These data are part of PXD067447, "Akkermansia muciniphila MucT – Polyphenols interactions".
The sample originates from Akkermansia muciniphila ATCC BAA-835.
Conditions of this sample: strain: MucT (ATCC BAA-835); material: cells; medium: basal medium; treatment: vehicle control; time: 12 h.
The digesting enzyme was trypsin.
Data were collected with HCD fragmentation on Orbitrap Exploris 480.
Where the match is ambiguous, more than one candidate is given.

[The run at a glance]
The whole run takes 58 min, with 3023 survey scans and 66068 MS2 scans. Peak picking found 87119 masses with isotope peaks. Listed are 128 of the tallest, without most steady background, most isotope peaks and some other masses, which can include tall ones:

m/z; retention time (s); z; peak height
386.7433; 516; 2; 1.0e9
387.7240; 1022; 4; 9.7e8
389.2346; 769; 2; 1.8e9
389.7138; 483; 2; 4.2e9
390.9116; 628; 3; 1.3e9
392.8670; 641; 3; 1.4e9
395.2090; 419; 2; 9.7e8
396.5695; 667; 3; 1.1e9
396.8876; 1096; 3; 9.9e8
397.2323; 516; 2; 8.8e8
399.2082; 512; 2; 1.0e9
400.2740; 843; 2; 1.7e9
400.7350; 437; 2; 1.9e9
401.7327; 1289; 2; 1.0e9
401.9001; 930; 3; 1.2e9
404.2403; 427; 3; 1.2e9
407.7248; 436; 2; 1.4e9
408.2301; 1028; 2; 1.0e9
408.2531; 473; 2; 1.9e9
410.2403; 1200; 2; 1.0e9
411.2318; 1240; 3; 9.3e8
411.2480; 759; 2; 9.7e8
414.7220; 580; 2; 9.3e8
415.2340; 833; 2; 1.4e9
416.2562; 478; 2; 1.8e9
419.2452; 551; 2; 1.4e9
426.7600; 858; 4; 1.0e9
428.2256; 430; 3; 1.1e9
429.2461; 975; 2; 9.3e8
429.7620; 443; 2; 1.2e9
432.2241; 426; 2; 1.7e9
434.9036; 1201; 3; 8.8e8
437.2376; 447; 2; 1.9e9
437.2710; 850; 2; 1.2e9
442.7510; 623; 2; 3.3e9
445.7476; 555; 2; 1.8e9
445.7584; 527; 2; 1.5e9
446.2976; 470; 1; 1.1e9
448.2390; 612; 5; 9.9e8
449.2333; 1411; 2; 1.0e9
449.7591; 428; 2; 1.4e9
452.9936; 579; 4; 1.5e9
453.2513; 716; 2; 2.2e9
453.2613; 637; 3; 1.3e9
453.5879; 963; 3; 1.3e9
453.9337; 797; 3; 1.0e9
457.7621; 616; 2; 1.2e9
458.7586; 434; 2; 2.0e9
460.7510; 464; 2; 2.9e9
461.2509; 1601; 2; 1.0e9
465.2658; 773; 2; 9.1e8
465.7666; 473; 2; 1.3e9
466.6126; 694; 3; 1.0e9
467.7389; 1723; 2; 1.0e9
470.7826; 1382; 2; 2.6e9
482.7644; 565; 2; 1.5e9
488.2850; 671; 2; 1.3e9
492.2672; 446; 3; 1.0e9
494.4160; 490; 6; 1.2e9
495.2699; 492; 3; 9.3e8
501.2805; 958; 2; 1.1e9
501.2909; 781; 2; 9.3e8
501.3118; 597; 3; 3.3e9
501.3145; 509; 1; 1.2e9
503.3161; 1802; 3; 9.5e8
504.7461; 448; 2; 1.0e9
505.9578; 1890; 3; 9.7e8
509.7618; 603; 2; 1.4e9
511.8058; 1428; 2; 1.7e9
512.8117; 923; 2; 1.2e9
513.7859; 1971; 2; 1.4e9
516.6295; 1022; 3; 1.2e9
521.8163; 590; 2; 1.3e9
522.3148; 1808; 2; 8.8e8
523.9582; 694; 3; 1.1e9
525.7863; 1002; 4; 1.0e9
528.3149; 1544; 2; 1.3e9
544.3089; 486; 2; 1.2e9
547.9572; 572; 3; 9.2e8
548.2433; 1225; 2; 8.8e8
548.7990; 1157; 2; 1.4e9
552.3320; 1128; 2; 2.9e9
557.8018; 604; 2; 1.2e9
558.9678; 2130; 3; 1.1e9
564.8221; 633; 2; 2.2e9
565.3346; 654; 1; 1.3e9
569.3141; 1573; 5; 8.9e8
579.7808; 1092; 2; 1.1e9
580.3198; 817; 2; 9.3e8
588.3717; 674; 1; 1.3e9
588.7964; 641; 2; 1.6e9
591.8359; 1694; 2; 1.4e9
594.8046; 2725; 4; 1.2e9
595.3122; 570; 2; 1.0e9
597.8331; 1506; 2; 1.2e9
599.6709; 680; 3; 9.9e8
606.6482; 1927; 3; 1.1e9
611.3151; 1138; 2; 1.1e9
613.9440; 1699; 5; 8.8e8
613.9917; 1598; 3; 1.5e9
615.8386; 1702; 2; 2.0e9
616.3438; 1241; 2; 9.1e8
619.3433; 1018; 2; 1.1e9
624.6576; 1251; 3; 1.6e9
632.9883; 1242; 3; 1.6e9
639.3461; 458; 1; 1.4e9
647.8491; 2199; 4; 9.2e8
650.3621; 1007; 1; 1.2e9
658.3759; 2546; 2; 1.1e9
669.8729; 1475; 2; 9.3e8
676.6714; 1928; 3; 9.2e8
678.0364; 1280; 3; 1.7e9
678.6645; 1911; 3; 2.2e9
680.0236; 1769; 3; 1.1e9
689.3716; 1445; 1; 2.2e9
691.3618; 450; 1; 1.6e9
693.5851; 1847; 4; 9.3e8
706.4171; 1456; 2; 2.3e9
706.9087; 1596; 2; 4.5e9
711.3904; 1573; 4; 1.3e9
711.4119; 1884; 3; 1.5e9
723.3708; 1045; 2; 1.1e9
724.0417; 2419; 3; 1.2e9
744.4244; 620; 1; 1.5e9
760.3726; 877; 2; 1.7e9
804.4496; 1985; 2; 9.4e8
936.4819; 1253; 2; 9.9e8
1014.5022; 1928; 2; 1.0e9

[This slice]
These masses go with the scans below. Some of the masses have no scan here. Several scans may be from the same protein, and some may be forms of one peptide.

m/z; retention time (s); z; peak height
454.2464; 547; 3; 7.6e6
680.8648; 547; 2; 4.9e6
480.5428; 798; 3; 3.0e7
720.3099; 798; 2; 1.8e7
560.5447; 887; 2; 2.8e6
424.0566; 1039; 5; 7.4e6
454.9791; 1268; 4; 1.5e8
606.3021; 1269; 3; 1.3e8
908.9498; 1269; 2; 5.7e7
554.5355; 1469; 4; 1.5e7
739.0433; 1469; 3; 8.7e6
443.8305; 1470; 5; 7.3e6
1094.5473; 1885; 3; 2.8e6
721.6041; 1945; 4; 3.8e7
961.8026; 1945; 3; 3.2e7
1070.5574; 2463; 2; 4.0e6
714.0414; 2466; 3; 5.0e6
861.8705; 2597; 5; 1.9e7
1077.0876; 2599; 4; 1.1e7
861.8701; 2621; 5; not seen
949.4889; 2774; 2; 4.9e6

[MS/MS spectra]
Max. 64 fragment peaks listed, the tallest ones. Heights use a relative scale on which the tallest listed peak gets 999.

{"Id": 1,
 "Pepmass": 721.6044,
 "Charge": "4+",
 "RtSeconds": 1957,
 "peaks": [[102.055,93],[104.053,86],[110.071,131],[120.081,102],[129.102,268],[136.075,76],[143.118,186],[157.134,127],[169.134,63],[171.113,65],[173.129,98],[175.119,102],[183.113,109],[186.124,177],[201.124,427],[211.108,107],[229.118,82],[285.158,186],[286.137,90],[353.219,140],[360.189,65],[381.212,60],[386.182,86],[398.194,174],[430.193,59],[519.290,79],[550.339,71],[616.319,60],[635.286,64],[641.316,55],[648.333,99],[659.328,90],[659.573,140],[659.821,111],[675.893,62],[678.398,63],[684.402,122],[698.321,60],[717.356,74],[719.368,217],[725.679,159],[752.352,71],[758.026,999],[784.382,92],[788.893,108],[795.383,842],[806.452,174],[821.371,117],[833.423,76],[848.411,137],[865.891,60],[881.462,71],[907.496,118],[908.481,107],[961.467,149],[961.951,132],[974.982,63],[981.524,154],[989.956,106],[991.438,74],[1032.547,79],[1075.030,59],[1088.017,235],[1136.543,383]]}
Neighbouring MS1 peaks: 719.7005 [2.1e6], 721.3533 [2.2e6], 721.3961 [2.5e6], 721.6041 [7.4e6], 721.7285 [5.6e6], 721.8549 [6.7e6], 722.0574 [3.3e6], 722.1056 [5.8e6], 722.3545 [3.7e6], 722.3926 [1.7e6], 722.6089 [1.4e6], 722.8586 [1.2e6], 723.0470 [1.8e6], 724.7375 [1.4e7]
Peak labels:
* 175.119 = y1
* 635.286 = y5
* 821.371 = y6
* 865.891 = y14++
* 989.956 = y16++
* 1088.017 = y18++
* 725.679 = y18+++
* 1136.543 = y19++
* 758.026 = y19+++
* 229.118 = b2
* 286.137 = b3
* 806.452 = b8
* 211.108 = b2-H2O
* 381.212 = b4-H2O
* 102.055 = a1
* 201.124 = a2
* 717.356 = parent-NH3++++
* 143.118 = internal-GI-CO
* 171.113 = internal-GI
* 285.158 = internal-GIN
* 104.053 = immonium M
* 110.071 = immonium H
* 120.081 = immonium F
* 136.075 = immonium Y
Peptide call: EVGINVPPVTFYKYSSSGHWNNTMR
P(correct): 0.90
From: PA14 domain-containing protein (Amuc_1246, B2URI6)

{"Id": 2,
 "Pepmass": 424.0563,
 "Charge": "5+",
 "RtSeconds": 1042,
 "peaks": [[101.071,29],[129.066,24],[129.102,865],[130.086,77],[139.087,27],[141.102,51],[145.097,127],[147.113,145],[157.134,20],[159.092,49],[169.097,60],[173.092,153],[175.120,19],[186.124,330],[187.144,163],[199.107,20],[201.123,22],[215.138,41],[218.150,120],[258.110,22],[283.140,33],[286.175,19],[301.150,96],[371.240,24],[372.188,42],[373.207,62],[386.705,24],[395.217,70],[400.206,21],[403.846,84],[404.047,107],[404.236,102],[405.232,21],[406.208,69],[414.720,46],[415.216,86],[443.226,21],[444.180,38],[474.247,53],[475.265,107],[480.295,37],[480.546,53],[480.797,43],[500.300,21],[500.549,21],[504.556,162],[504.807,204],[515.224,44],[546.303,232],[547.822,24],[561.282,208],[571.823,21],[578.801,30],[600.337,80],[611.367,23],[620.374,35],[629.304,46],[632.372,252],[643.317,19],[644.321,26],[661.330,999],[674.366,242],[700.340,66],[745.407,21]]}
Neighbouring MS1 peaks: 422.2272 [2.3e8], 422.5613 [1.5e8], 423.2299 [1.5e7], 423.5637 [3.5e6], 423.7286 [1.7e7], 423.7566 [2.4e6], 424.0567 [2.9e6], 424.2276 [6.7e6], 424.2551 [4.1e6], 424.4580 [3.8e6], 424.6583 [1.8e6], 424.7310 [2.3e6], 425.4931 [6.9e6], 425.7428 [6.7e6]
Peak labels:
* 175.120 = y1
* 674.366 = y6
* 745.407 = y7
* 373.207 = y7++
Peptide call: KLSFIILSLVSGLAFSAPPR
P(correct): 0.45
From: Carbohydrate-binding domain-containing protein (CXU22_11005, A0A2N8HBA4), if the peptide is right

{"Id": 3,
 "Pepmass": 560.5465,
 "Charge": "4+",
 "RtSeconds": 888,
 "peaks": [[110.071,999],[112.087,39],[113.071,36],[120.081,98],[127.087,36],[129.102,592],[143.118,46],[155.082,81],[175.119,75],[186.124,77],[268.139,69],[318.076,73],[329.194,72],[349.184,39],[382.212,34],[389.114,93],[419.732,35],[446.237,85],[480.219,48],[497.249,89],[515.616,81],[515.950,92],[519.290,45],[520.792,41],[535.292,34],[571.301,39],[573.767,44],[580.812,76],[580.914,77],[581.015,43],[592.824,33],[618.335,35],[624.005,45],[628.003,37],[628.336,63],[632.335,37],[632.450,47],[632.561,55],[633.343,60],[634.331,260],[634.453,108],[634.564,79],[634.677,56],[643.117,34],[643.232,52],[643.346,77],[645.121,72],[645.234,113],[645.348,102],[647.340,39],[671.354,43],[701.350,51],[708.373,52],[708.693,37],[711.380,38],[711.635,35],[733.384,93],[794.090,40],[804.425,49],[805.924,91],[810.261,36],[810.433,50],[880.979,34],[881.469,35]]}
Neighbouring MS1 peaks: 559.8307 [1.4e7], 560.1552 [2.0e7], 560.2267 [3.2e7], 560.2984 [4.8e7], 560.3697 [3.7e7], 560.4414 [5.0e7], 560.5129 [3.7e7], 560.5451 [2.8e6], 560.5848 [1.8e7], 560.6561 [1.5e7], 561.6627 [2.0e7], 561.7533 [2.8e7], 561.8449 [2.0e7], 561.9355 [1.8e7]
Peak labels: none
Peptide call: no peptide assigned

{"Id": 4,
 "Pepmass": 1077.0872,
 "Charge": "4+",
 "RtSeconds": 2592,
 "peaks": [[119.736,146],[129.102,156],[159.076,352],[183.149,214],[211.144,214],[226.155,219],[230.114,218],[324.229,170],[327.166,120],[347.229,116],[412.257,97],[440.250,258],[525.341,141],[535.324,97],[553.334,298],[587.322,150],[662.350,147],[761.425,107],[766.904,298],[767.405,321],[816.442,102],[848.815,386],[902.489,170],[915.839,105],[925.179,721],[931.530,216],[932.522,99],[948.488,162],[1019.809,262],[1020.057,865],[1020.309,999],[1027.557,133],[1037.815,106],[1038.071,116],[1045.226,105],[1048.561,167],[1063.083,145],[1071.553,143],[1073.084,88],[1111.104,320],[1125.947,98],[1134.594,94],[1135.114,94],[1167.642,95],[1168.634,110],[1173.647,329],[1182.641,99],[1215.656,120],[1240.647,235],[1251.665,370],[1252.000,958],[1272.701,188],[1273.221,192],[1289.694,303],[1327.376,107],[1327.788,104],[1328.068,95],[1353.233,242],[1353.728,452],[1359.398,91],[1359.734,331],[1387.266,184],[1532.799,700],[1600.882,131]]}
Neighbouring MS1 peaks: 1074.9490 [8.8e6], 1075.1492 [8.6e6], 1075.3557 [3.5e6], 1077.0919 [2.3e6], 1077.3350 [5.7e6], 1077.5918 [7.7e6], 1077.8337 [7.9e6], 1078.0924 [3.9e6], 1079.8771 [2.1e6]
Peak labels:
* 347.229 = y3
* 662.350 = y5
* 761.425 = y6
* 931.530 = y8
* 1173.647 = y10
* 587.322 = y10++
* 1532.799 = y13
* 766.904 = y13++
* 816.442 = y14++
* 1134.594 = y19++
* 1240.647 = y21++
* 1353.233 = y23++
* 902.489 = y23+++
* 1251.665 = y32+++
* 1359.398 = y35+++
* 1019.809 = y35++++
* 159.076 = b2
* 230.114 = b3
* 327.166 = b4
* 440.250 = b5
* 553.334 = b6
* 1600.882 = b15
* 1387.266 = b25++
* 925.179 = b25+++
* 129.102 = y1-H2O
* 535.324 = b6-H2O
* 412.257 = a5
* 525.341 = a6
* 324.229 = internal-PIL
* 767.405 = y13++ 13C
* 1020.057 = y35++++ 13C
* 1020.309 = y35++++ 13C2
* 1252.000 = y32+++ 13C
* 1353.728 = y23++ 13C
* 1359.734 = y35+++ 13C
Peptide call: TGAPILPLFRTNYGVPKPDKNKEHVPFDEIGIVWESIK
P(correct): 0.90
From: PA14 domain-containing protein (Amuc_1246, B2URI6)

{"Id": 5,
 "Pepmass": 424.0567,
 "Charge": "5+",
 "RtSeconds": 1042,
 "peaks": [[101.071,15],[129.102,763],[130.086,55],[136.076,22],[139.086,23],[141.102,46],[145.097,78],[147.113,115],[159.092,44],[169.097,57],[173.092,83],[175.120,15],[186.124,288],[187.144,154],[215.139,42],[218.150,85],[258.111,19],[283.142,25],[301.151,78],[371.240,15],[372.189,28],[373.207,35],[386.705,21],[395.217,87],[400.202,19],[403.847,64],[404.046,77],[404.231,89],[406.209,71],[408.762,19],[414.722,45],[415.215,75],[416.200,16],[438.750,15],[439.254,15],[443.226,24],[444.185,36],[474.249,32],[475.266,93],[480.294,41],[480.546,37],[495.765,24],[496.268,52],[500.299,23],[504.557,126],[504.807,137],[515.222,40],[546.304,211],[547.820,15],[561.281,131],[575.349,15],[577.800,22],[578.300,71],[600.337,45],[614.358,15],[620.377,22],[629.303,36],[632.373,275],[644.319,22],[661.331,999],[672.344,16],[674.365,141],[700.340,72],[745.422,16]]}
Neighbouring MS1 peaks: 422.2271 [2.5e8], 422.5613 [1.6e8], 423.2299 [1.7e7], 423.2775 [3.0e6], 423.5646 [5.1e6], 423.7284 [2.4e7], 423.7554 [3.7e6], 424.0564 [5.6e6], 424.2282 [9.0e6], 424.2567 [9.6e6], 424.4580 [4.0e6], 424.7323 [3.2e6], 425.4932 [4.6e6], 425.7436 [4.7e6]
Peak labels:
* 175.120 = y1
* 674.365 = y6
* 373.207 = y7++
Peptide call: KLSFIILSLVSGLAFSAPPR
P(correct): 0.50
From: Carbohydrate-binding domain-containing protein (CXU22_11005, A0A2N8HBA4), if the peptide is right

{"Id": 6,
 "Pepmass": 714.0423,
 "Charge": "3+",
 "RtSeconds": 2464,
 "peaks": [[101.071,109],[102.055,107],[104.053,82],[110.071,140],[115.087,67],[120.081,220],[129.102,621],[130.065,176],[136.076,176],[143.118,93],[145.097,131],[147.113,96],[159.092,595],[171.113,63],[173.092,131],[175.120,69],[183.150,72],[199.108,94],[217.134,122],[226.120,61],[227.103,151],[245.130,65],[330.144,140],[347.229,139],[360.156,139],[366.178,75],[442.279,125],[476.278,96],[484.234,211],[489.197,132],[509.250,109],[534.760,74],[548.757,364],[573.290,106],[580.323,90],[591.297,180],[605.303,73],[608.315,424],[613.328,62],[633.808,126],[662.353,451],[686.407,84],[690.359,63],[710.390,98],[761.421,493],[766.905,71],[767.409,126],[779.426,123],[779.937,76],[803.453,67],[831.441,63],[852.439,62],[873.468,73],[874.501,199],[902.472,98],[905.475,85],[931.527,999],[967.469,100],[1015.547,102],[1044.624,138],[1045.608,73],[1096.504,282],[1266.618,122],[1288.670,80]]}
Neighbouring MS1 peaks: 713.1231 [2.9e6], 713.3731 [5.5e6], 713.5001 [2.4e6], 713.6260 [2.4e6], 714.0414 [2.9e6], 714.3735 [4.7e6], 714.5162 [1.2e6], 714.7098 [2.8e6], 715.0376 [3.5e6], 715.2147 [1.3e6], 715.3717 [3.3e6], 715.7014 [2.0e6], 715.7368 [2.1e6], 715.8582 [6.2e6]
Against scan 4, the neutral mass is about 2165.21 Da lighter. Recurring here: that scan's y3, y5, y6, y8 and y13++.
Peak labels:
* 147.113 = y1
* 347.229 = y3
* 476.278 = y4
* 662.353 = y5
* 761.421 = y6
* 874.501 = y7
* 931.527 = y8
* 1044.624 = y9
* 1288.670 = y11
* 766.905 = y13++
* 509.250 = b4
* 608.315 = b5
* 852.439 = b7
* 967.469 = b8
* 484.234 = b8++
* 1096.504 = b9
* 548.757 = b9++
* 605.303 = b10++
* 1266.618 = b11
* 633.808 = b11++
* 690.359 = b12++
* 129.102 = y1-H2O
* 226.120 = b2-NH3
* 591.297 = b5-NH3
* 580.323 = a5
* 143.118 = internal-IG-CO
* 171.113 = internal-IG
* 217.134 = internal-PF-CO
* 245.130 = internal-PF
* 360.156 = internal-PFD
* 366.178 = internal-EHV
* 489.197 = internal-PFDE
* 102.055 = immonium E
* 110.071 = immonium H
* 120.081 = immonium F
* 159.092 = immonium W
* 767.409 = y13++ 13C
Peptide call: NKEHVPFDEIGIVWESIK
P(correct): 0.99
From: PA14 domain-containing protein (Amuc_1246, B2URI6)

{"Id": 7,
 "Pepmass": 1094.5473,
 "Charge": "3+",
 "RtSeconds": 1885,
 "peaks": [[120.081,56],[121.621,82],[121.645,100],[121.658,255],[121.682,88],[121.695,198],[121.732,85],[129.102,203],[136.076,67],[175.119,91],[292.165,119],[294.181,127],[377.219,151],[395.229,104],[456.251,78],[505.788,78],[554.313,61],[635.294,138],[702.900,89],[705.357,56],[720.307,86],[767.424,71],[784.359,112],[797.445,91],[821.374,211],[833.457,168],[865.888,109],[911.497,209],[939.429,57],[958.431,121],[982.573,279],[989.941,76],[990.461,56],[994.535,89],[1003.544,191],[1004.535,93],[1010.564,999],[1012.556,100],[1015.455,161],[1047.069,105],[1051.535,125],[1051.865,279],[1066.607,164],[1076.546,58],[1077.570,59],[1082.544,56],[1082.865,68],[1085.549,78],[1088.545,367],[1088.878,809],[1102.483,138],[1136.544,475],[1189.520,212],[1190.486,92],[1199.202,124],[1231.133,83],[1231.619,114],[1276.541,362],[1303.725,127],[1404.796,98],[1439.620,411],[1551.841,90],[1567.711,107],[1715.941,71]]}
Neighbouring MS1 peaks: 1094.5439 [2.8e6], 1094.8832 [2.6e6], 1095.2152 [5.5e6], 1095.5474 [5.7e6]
Against scan 1, the neutral mass is about 398.23 Da heavier. Shared peaks include that scan's y1, y5, y6, y14++, y16++ and y19++.
Peak labels:
* 175.119 = y1
* 635.294 = y5
* 821.374 = y6
* 958.431 = y7
* 1015.455 = y8
* 1102.483 = y9
* 1189.520 = y10
* 1276.541 = y11
* 1439.620 = y12
* 720.307 = y12++
* 1567.711 = y13
* 784.359 = y13++
* 865.888 = y14++
* 939.429 = y15++
* 989.941 = y16++
* 1136.544 = y19++
* 1051.535 = y27+++
* 797.445 = b7
* 911.497 = b8
* 456.251 = b8++
* 1010.564 = b9
* 505.788 = b9++
* 554.313 = b10++
* 1303.725 = b12
* 1404.796 = b13
* 702.900 = b13++
* 1551.841 = b14
* 1003.544 = b17++
* 1047.069 = b18++
* 1231.133 = b22++
* 767.424 = b14-H2O++
* 994.535 = b17-H2O++
* 982.573 = a9
* 1088.545 = parent-H2O+++
* 1088.878 = parent-NH3+++
* 292.165 = internal-YK
* 294.181 = internal-VPP
* 395.229 = internal-PPVT
* 705.357 = internal-PPVTFY
* 120.081 = immonium F
* 136.076 = immonium Y
* 1051.865 = y27+++ 13C
Peptide call: ELREVGINVPPVTFYKYSSSGHWNNTMR
P(correct): 0.99
From: PA14 domain-containing protein (Amuc_1246, B2URI6)

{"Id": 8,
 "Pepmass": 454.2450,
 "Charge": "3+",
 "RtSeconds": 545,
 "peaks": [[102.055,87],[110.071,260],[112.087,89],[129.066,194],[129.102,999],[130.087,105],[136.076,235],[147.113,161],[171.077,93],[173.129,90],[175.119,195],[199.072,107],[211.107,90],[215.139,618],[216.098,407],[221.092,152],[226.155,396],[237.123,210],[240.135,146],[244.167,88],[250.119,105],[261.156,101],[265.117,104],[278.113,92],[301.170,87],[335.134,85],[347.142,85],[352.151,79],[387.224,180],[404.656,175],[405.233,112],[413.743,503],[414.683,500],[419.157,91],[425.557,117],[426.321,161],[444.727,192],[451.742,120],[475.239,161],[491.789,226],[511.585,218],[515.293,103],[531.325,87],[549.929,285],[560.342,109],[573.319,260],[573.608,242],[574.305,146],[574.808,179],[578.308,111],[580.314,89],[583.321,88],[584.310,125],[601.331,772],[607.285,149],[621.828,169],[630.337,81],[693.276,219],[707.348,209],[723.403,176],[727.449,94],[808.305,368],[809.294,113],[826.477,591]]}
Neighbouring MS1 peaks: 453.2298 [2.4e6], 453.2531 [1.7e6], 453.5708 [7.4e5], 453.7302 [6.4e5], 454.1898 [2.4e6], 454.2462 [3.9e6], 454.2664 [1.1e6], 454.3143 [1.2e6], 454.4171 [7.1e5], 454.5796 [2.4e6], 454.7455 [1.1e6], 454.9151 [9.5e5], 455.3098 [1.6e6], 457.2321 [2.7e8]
Peak labels:
* 147.113 = y1
* 261.156 = y2
* 601.331 = y5
* 301.170 = y5++
* 826.477 = y7
* 413.743 = y7++
* 491.789 = y9++
* 573.319 = y10++
* 630.337 = y11++
* 216.098 = b2
* 129.102 = y1-H2O
* 130.087 = y1-NH3
* 583.321 = y5-H2O
* 584.310 = y5-NH3
* 405.233 = y7-NH3++
* 621.828 = y11-NH3++
* 199.072 = b2-NH3
* 419.157 = b4-NH3
* 335.134 = internal-NYG
* 136.076 = immonium Y
Peptide call: TNYGVPKPDKNK
P(correct): 0.99
From: PA14 domain-containing protein (Amuc_1246, B2URI6)

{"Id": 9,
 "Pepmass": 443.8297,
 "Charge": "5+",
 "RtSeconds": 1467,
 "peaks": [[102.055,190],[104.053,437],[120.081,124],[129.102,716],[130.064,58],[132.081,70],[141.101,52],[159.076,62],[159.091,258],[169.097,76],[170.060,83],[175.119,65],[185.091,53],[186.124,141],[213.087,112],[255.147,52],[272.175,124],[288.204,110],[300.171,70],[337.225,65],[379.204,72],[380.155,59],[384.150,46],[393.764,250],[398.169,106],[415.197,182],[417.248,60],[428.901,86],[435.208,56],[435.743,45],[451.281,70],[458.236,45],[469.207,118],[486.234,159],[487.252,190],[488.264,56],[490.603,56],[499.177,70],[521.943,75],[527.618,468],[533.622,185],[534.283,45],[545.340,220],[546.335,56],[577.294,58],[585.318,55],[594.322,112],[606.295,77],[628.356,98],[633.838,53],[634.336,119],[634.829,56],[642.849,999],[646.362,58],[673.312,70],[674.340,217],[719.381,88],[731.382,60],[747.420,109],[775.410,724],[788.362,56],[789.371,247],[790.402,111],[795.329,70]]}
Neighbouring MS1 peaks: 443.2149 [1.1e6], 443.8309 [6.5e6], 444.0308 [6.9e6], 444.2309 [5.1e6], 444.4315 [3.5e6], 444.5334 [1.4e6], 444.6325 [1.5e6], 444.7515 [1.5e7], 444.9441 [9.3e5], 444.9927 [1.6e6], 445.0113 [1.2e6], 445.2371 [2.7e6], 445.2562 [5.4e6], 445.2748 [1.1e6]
Peak labels:
* 175.119 = y1
* 288.204 = y2
* 417.248 = y3
* 545.340 = y4
* 337.225 = y5++
* 393.764 = y6++
* 451.281 = y7++
* 594.322 = y10++
* 642.849 = y11++
* 428.901 = y11+++
* 490.603 = y13+++
* 533.622 = y14+++
* 577.294 = y15+++
* 300.171 = b2
* 415.197 = b3
* 486.234 = b4
* 585.318 = y10-H2O++
* 633.838 = y11-H2O++
* 634.336 = y11-NH3++
* 272.175 = a2
* 458.236 = a4
* 186.124 = internal-GK
* 384.150 = internal-PGND
* 499.177 = internal-PGNDD
* 102.055 = immonium E
* 104.053 = immonium M
* 159.091 = immonium W
Peptide call: WLDAMEGKPGNDDLKKELR
P(correct): 0.99
From: PA14 domain-containing protein (Amuc_1246, B2URI6)

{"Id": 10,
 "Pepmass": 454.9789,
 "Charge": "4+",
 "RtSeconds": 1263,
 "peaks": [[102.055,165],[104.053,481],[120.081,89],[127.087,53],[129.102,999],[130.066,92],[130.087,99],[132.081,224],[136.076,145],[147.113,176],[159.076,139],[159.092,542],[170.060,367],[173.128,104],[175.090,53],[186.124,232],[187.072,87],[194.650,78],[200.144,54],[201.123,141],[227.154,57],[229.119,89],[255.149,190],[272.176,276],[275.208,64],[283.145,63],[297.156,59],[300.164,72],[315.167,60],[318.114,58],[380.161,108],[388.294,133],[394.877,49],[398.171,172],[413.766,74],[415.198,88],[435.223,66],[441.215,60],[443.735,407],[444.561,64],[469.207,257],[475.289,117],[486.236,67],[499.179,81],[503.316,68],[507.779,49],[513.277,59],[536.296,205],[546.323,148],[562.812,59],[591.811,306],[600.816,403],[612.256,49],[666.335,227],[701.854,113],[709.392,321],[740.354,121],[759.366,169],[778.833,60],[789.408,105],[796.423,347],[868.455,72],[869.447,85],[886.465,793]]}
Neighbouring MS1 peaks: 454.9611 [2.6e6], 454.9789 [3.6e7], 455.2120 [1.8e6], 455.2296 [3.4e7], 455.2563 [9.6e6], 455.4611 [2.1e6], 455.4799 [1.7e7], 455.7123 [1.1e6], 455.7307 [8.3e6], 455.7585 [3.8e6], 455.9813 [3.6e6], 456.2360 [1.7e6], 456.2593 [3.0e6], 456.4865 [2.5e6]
Against scan 9, this peptide measures about 398.23 Da lighter. Recurring here: that scan's b3 and b4. Shifted by that mass, divided by the ion's charge: scan 9's y4 to 147.113 (y1 here), y6++ to 194.650 (y3++ here), y11++ to 443.735 (y8++ here), y15+++ to 444.561 (y12+++ here).
Peak labels:
* 147.113 = y1
* 275.208 = y2
* 388.294 = y3
* 194.650 = y3++
* 503.316 = y4
* 789.408 = y7
* 886.465 = y8
* 443.735 = y8++
* 507.779 = y9++
* 536.296 = y10++
* 600.816 = y11++
* 666.335 = y12++
* 444.561 = y12+++
* 701.854 = y13++
* 759.366 = y14++
* 415.198 = b3
* 486.236 = b4
* 129.102 = y1-H2O
* 130.087 = y1-NH3
* 868.455 = y8-H2O
* 435.223 = y8-NH3++
* 591.811 = y11-H2O++
* 272.176 = a2
* 159.076 = internal-DA-CO
* 186.124 = internal-GK
* 187.072 = internal-DA
* 229.119 = internal-LD
* 297.156 = internal-EGK-H2O
* 315.167 = internal-EGK
* 318.114 = internal-DAM
* 499.179 = internal-PGNDD
* 102.055 = immonium E
* 104.053 = immonium M
* 159.092 = immonium W
Peptide call: WLDAMEGKPGNDDLKK
P(correct): 0.99
From: PA14 domain-containing protein (Amuc_1246, B2URI6)
Further peaks fit a co-eluting peptide: LSYASIAGK, 2+, precursor 455.26. Ions: b2 201.123, y5 475.289, y6 546.323, y7 709.392, y8 796.423

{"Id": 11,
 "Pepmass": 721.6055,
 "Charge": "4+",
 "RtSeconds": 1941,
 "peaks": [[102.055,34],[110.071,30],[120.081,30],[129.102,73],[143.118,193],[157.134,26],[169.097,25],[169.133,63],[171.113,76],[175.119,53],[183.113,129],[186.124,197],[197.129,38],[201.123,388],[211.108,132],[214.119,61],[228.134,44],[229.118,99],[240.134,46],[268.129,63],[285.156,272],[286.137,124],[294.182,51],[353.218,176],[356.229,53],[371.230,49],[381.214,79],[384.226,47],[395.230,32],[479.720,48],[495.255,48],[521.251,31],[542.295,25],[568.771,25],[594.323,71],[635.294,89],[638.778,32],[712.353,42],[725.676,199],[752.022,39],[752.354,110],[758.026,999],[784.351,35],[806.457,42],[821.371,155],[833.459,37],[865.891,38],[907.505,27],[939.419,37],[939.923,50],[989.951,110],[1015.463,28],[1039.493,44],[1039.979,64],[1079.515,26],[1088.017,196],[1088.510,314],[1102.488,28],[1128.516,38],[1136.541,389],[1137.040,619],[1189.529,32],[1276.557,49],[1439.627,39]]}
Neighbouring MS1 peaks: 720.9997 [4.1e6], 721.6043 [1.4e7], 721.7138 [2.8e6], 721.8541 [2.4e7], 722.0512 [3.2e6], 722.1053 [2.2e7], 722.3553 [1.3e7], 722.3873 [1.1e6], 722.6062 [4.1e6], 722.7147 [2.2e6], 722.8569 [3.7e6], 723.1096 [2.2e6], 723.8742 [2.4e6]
The same precursor as scan 1 and at about the same time. The peaks in common include that scan's y5, y6, y14++, y16++, y18++, y18+++, y19++ and y19+++.
Peak labels:
* 175.119 = y1
* 521.251 = y4
* 635.294 = y5
* 821.371 = y6
* 479.720 = y7++
* 1015.463 = y8
* 1102.488 = y9
* 1189.529 = y10
* 1276.557 = y11
* 638.778 = y11++
* 1439.627 = y12
* 784.351 = y13++
* 865.891 = y14++
* 939.419 = y15++
* 989.951 = y16++
* 1039.493 = y17++
* 1088.017 = y18++
* 725.676 = y18+++
* 1136.541 = y19++
* 758.026 = y19+++
* 229.118 = b2
* 286.137 = b3
* 1079.515 = y18-NH3++
* 211.108 = b2-H2O
* 268.129 = b3-H2O
* 381.214 = b4-H2O
* 495.255 = b5-H2O
* 594.323 = b6-H2O
* 102.055 = a1
* 201.123 = a2
* 143.118 = internal-GI-CO
* 169.133 = internal-VP-CO
* 171.113 = internal-GI
* 186.124 = internal-NV-CO
* 197.129 = internal-VP
* 214.119 = internal-NV
* 228.134 = internal-IN
* 285.156 = internal-GIN
* 294.182 = internal-VPP
* 384.226 = internal-VGIN
* 395.230 = internal-PPVT
* 542.295 = internal-PPVTF
* 110.071 = immonium H
* 120.081 = immonium F
* 939.923 = y15++ 13C
* 1088.510 = y18++ 13C
* 1137.040 = y19++ 13C
Peptide call: EVGINVPPVTFYKYSSSGHWNNTMR
P(correct): 0.99
From: PA14 domain-containing protein (Amuc_1246, B2URI6)

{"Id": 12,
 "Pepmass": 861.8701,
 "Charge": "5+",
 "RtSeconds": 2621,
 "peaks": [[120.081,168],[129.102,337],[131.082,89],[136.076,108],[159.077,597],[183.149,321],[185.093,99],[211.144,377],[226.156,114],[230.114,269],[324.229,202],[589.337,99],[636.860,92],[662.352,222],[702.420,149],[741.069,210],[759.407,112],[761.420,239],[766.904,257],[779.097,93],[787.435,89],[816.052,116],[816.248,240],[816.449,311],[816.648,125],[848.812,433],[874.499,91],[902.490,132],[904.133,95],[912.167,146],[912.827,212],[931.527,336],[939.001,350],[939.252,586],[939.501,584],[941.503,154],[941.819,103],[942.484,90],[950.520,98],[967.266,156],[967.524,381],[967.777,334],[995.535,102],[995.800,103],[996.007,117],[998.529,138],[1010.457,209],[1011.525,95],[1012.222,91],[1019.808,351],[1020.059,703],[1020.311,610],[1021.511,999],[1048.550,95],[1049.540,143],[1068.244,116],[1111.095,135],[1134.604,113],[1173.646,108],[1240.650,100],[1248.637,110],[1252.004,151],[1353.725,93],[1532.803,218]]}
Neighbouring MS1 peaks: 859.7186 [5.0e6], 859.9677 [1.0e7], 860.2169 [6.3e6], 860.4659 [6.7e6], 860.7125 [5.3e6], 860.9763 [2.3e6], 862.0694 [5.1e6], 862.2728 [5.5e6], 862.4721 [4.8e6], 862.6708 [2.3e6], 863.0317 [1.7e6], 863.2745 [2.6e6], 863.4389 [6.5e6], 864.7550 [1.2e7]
Same neutral mass as scan 4, in a different charge state and at about the same time. Shared peaks include that scan's y6, y8, y10, y13, y13++, y19++, y21++ and y23+++.
Peak labels:
* 662.352 = y5
* 761.420 = y6
* 874.499 = y7
* 931.527 = y8
* 1173.646 = y10
* 1532.803 = y13
* 766.904 = y13++
* 1134.604 = y19++
* 1240.650 = y21++
* 902.490 = y23+++
* 816.052 = y35^5
* 159.077 = b2
* 230.114 = b3
* 129.102 = y1-H2O
* 131.082 = a2
* 324.229 = internal-PIL
* 120.081 = immonium F
* 136.076 = immonium Y
* 816.248 = y35^5 13C
* 816.449 = y35^5 13C2
* 816.648 = y35^5 13C3
Peptide call: TGAPILPLFRTNYGVPKPDKNKEHVPFDEIGIVWESIK
P(correct): 0.90
From: PA14 domain-containing protein (Amuc_1246, B2URI6)

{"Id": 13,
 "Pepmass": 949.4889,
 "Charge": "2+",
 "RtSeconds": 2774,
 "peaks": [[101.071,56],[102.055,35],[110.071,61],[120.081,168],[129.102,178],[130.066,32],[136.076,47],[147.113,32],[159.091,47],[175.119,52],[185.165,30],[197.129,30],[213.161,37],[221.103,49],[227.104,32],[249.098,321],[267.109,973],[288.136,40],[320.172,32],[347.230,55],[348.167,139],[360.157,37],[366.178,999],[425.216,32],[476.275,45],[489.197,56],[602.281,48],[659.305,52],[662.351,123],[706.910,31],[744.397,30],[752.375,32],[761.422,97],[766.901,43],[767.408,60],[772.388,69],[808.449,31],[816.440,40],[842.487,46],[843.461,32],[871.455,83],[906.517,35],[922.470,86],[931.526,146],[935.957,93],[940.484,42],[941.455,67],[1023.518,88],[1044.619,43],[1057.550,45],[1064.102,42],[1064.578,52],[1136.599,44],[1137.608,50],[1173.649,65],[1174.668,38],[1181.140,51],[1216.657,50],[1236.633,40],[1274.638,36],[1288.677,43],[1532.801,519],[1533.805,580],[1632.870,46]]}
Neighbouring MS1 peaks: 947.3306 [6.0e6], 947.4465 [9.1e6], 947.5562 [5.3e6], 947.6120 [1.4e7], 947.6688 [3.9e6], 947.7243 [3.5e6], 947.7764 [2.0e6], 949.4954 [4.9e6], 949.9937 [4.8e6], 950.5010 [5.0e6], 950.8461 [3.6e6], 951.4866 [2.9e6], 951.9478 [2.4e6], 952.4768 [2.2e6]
Relative to scan 6, the neutral mass is about 242.14 Da lighter. Recurring here: that scan's y3, y4, y5, y6, y8, y9, y11 and y13++. Shifted by that mass: that scan's b4 to 267.109 (b2 here), b5 to 366.178 (b3 here).
Peak labels:
* 147.113 = y1
* 347.230 = y3
* 476.275 = y4
* 662.351 = y5
* 761.422 = y6
* 931.526 = y8
* 1044.619 = y9
* 1173.649 = y10
* 1288.677 = y11
* 1532.801 = y13
* 766.901 = y13++
* 816.440 = y14++
* 267.109 = b2
* 366.178 = b3
* 1236.633 = b11
* 129.102 = y1-H2O
* 744.397 = y6-NH3
* 249.098 = b2-H2O
* 348.167 = b3-H2O
* 102.055 = a1
* 940.484 = parent-H2O++
* 185.165 = internal-IV-CO
* 197.129 = internal-VP
* 213.161 = internal-IV
* 360.157 = internal-PFD
* 489.197 = internal-PFDE
* 602.281 = internal-PFDEI
* 659.305 = internal-PFDEIG
* 110.071 = immonium H
* 120.081 = immonium F
* 159.091 = immonium W
* 767.408 = y13++ 13C
* 1533.805 = y13 13C
Peptide call: EHVPFDEIGIVWESIK
P(correct): 0.99
From: PA14 domain-containing protein (Amuc_1246, B2URI6)

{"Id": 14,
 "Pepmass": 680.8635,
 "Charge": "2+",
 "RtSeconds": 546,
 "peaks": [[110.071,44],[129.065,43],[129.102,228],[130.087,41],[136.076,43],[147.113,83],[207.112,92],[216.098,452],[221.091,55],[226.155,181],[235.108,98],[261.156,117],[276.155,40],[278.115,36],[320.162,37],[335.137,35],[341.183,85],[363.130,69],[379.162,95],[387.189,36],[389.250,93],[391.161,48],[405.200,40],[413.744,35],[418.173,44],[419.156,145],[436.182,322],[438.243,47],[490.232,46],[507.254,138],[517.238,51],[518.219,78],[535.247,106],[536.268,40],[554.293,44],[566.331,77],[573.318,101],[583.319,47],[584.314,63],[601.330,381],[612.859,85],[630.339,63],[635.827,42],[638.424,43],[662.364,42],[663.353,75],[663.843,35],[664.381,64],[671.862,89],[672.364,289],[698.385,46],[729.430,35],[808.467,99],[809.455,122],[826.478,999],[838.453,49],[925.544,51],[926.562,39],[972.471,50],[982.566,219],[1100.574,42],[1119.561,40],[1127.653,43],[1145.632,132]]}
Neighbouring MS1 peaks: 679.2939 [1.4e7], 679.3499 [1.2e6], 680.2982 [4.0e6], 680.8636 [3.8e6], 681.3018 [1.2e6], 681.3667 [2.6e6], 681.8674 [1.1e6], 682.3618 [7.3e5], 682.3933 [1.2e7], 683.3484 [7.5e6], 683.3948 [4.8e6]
The same neutral mass as scan 8, at another charge and at about the same time. Shared peaks include that scan's b2, y1, y2, y5, y7, y7++, y10++ and y11++.
Peak labels:
* 147.113 = y1
* 261.156 = y2
* 389.250 = y3
* 601.330 = y5
* 729.430 = y6
* 826.478 = y7
* 413.744 = y7++
* 925.544 = y8
* 982.566 = y9
* 1145.632 = y10
* 573.318 = y10++
* 630.339 = y11++
* 216.098 = b2
* 379.162 = b3
* 436.182 = b4
* 535.247 = b5
* 972.471 = b9
* 1100.574 = b10
* 129.102 = y1-H2O
* 130.087 = y1-NH3
* 583.319 = y5-H2O
* 808.467 = y7-H2O
* 809.455 = y7-NH3
* 418.173 = b4-H2O
* 419.156 = b4-NH3
* 517.238 = b5-H2O
* 518.219 = b5-NH3
* 507.254 = a5
* 671.862 = parent-H2O++
* 221.091 = internal-YG
* 226.155 = internal-PK
* 278.115 = internal-NY
* 320.162 = internal-YGV
* 335.137 = internal-NYG
* 341.183 = internal-KPD
* 566.331 = internal-PKPDK
* 136.076 = immonium Y
Peptide call: TNYGVPKPDKNK
P(correct): 0.99
From: PA14 domain-containing protein (Amuc_1246, B2URI6)

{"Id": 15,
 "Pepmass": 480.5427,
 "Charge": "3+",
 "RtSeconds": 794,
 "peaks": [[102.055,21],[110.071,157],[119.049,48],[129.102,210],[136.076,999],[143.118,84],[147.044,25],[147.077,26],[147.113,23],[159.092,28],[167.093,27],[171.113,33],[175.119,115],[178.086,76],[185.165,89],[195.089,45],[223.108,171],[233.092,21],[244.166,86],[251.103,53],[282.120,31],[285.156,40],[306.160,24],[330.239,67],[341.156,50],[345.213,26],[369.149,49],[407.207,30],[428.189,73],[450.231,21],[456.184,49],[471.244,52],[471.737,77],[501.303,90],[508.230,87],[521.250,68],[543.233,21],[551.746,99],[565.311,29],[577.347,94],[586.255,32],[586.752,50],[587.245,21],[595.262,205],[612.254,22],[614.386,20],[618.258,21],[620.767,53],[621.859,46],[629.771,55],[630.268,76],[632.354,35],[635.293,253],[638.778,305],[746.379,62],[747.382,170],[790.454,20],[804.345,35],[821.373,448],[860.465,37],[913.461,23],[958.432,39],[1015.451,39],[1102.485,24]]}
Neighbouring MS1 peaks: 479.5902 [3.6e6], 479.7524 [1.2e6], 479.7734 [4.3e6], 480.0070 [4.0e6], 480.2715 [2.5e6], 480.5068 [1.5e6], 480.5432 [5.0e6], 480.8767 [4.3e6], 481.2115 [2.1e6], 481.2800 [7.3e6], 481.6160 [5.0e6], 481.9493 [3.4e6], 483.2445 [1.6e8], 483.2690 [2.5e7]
Relative to scan 1, the neutral mass is about 1443.78 Da lighter. The peaks in common include scan 1's y1, y5 and y6.
Peak labels:
* 175.119 = y1
* 306.160 = y2
* 407.207 = y3
* 521.250 = y4
* 635.293 = y5
* 821.373 = y6
* 958.432 = y7
* 1015.451 = y8
* 508.230 = y8++
* 1102.485 = y9
* 551.746 = y9++
* 595.262 = y10++
* 638.778 = y11++
* 251.103 = b2
* 804.345 = y6-NH3
* 543.233 = y9-NH3++
* 586.255 = y10-H2O++
* 586.752 = y10-NH3++
* 629.771 = y11-H2O++
* 630.268 = y11-NH3++
* 233.092 = b2-H2O
* 223.108 = a2
* 167.093 = internal-GH-CO
* 195.089 = internal-GH
* 282.120 = internal-SGH
* 369.149 = internal-SSGH
* 110.071 = immonium H
* 136.076 = immonium Y
* 159.092 = immonium W
Peptide call: YSSSGHWNNTMR
P(correct): 0.99
From: PA14 domain-containing protein (Amuc_1246, B2URI6)

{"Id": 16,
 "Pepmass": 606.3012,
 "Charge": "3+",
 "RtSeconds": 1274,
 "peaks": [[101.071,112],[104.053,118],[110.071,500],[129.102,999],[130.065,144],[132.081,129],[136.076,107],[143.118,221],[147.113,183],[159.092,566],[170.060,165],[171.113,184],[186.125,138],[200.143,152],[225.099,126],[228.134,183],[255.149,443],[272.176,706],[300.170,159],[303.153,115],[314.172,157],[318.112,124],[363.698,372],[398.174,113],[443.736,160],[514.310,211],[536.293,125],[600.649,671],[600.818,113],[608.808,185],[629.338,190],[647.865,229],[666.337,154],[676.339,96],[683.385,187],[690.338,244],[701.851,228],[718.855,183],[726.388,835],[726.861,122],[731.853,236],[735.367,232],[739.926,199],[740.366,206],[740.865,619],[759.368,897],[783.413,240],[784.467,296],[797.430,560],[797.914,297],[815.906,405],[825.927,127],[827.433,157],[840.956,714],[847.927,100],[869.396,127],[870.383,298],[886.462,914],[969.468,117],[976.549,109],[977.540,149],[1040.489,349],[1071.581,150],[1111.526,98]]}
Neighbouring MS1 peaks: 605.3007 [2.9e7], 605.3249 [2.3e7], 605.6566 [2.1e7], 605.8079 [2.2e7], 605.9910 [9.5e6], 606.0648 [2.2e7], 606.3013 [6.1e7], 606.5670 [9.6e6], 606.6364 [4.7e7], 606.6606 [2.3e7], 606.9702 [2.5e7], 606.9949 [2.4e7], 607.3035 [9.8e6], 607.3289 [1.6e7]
Same neutral mass as scan 10, at another charge and at about the same time. Recurring here: scan 10's y1, y8, y8++, y10++, y11++, y12++, y13++ and y14++.
Peak labels:
* 147.113 = y1
* 886.462 = y8
* 443.736 = y8++
* 1071.581 = y10
* 536.293 = y10++
* 600.818 = y11++
* 666.337 = y12++
* 701.851 = y13++
* 759.368 = y14++
* 815.906 = y15++
* 300.170 = b2
* 129.102 = y1-H2O
* 272.176 = a2
* 318.112 = internal-DAM
* 104.053 = immonium M
* 159.092 = immonium W
Peptide call: WLDAMEGKPGNDDLKK
P(correct): 0.99
From: PA14 domain-containing protein (Amuc_1246, B2URI6)
Further peaks fit a co-eluting peptide: SRNPEAYRELYTITPDKNPR, 4+, precursor 605.81. Ions: y4 514.310, y5 629.338, y6 726.388, y7 827.433

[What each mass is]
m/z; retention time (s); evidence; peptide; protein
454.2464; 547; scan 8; TNYGVPKPDKNK; PA14 domain-containing protein (B2URI6)
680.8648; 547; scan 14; TNYGVPKPDKNK; PA14 domain-containing protein (B2URI6)
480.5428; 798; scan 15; YSSSGHWNNTMR; PA14 domain-containing protein (B2URI6)
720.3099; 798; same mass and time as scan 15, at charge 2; YSSSGHWNNTMR; PA14 domain-containing protein (B2URI6)
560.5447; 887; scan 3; unassigned; -
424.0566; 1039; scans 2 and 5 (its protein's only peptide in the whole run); KLSFIILSLVSGLAFSAPPR (uncertain); Carbohydrate-binding domain-containing protein (A0A2N8HBA4), if the peptide is right (rests on one peptide)
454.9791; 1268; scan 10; WLDAMEGKPGNDDLKK; PA14 domain-containing protein (B2URI6)
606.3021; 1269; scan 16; WLDAMEGKPGNDDLKK; PA14 domain-containing protein (B2URI6)
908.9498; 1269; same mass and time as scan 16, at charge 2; WLDAMEGKPGNDDLKK; PA14 domain-containing protein (B2URI6)
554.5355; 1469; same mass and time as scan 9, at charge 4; WLDAMEGKPGNDDLKKELR; PA14 domain-containing protein (B2URI6)
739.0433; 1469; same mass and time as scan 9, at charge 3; WLDAMEGKPGNDDLKKELR; PA14 domain-containing protein (B2URI6)
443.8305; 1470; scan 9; WLDAMEGKPGNDDLKKELR; PA14 domain-containing protein (B2URI6)
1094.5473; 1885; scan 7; ELREVGINVPPVTFYKYSSSGHWNNTMR; PA14 domain-containing protein (B2URI6)
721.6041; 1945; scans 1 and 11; EVGINVPPVTFYKYSSSGHWNNTMR; PA14 domain-containing protein (B2URI6)
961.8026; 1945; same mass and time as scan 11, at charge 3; EVGINVPPVTFYKYSSSGHWNNTMR; PA14 domain-containing protein (B2URI6)
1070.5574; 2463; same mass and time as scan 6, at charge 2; NKEHVPFDEIGIVWESIK; PA14 domain-containing protein (B2URI6)
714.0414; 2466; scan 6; NKEHVPFDEIGIVWESIK; PA14 domain-containing protein (B2URI6)
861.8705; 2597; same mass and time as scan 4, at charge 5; TGAPILPLFRTNYGVPKPDKNKEHVPFDEIGIVWESIK; PA14 domain-containing protein (B2URI6)
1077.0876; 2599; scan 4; TGAPILPLFRTNYGVPKPDKNKEHVPFDEIGIVWESIK; PA14 domain-containing protein (B2URI6)
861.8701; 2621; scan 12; TGAPILPLFRTNYGVPKPDKNKEHVPFDEIGIVWESIK; PA14 domain-containing protein (B2URI6)
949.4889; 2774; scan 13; EHVPFDEIGIVWESIK; PA14 domain-containing protein (B2URI6)

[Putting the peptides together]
- Scans 1, 4, 6, 7, 8, 9, 10, 11, 12, 13, 14, 15 and 16: 9 peptides of PA14 domain-containing protein (Amuc_1246, B2URI6). These scans cover residues 285-328 and 378-415 of its 415 residues.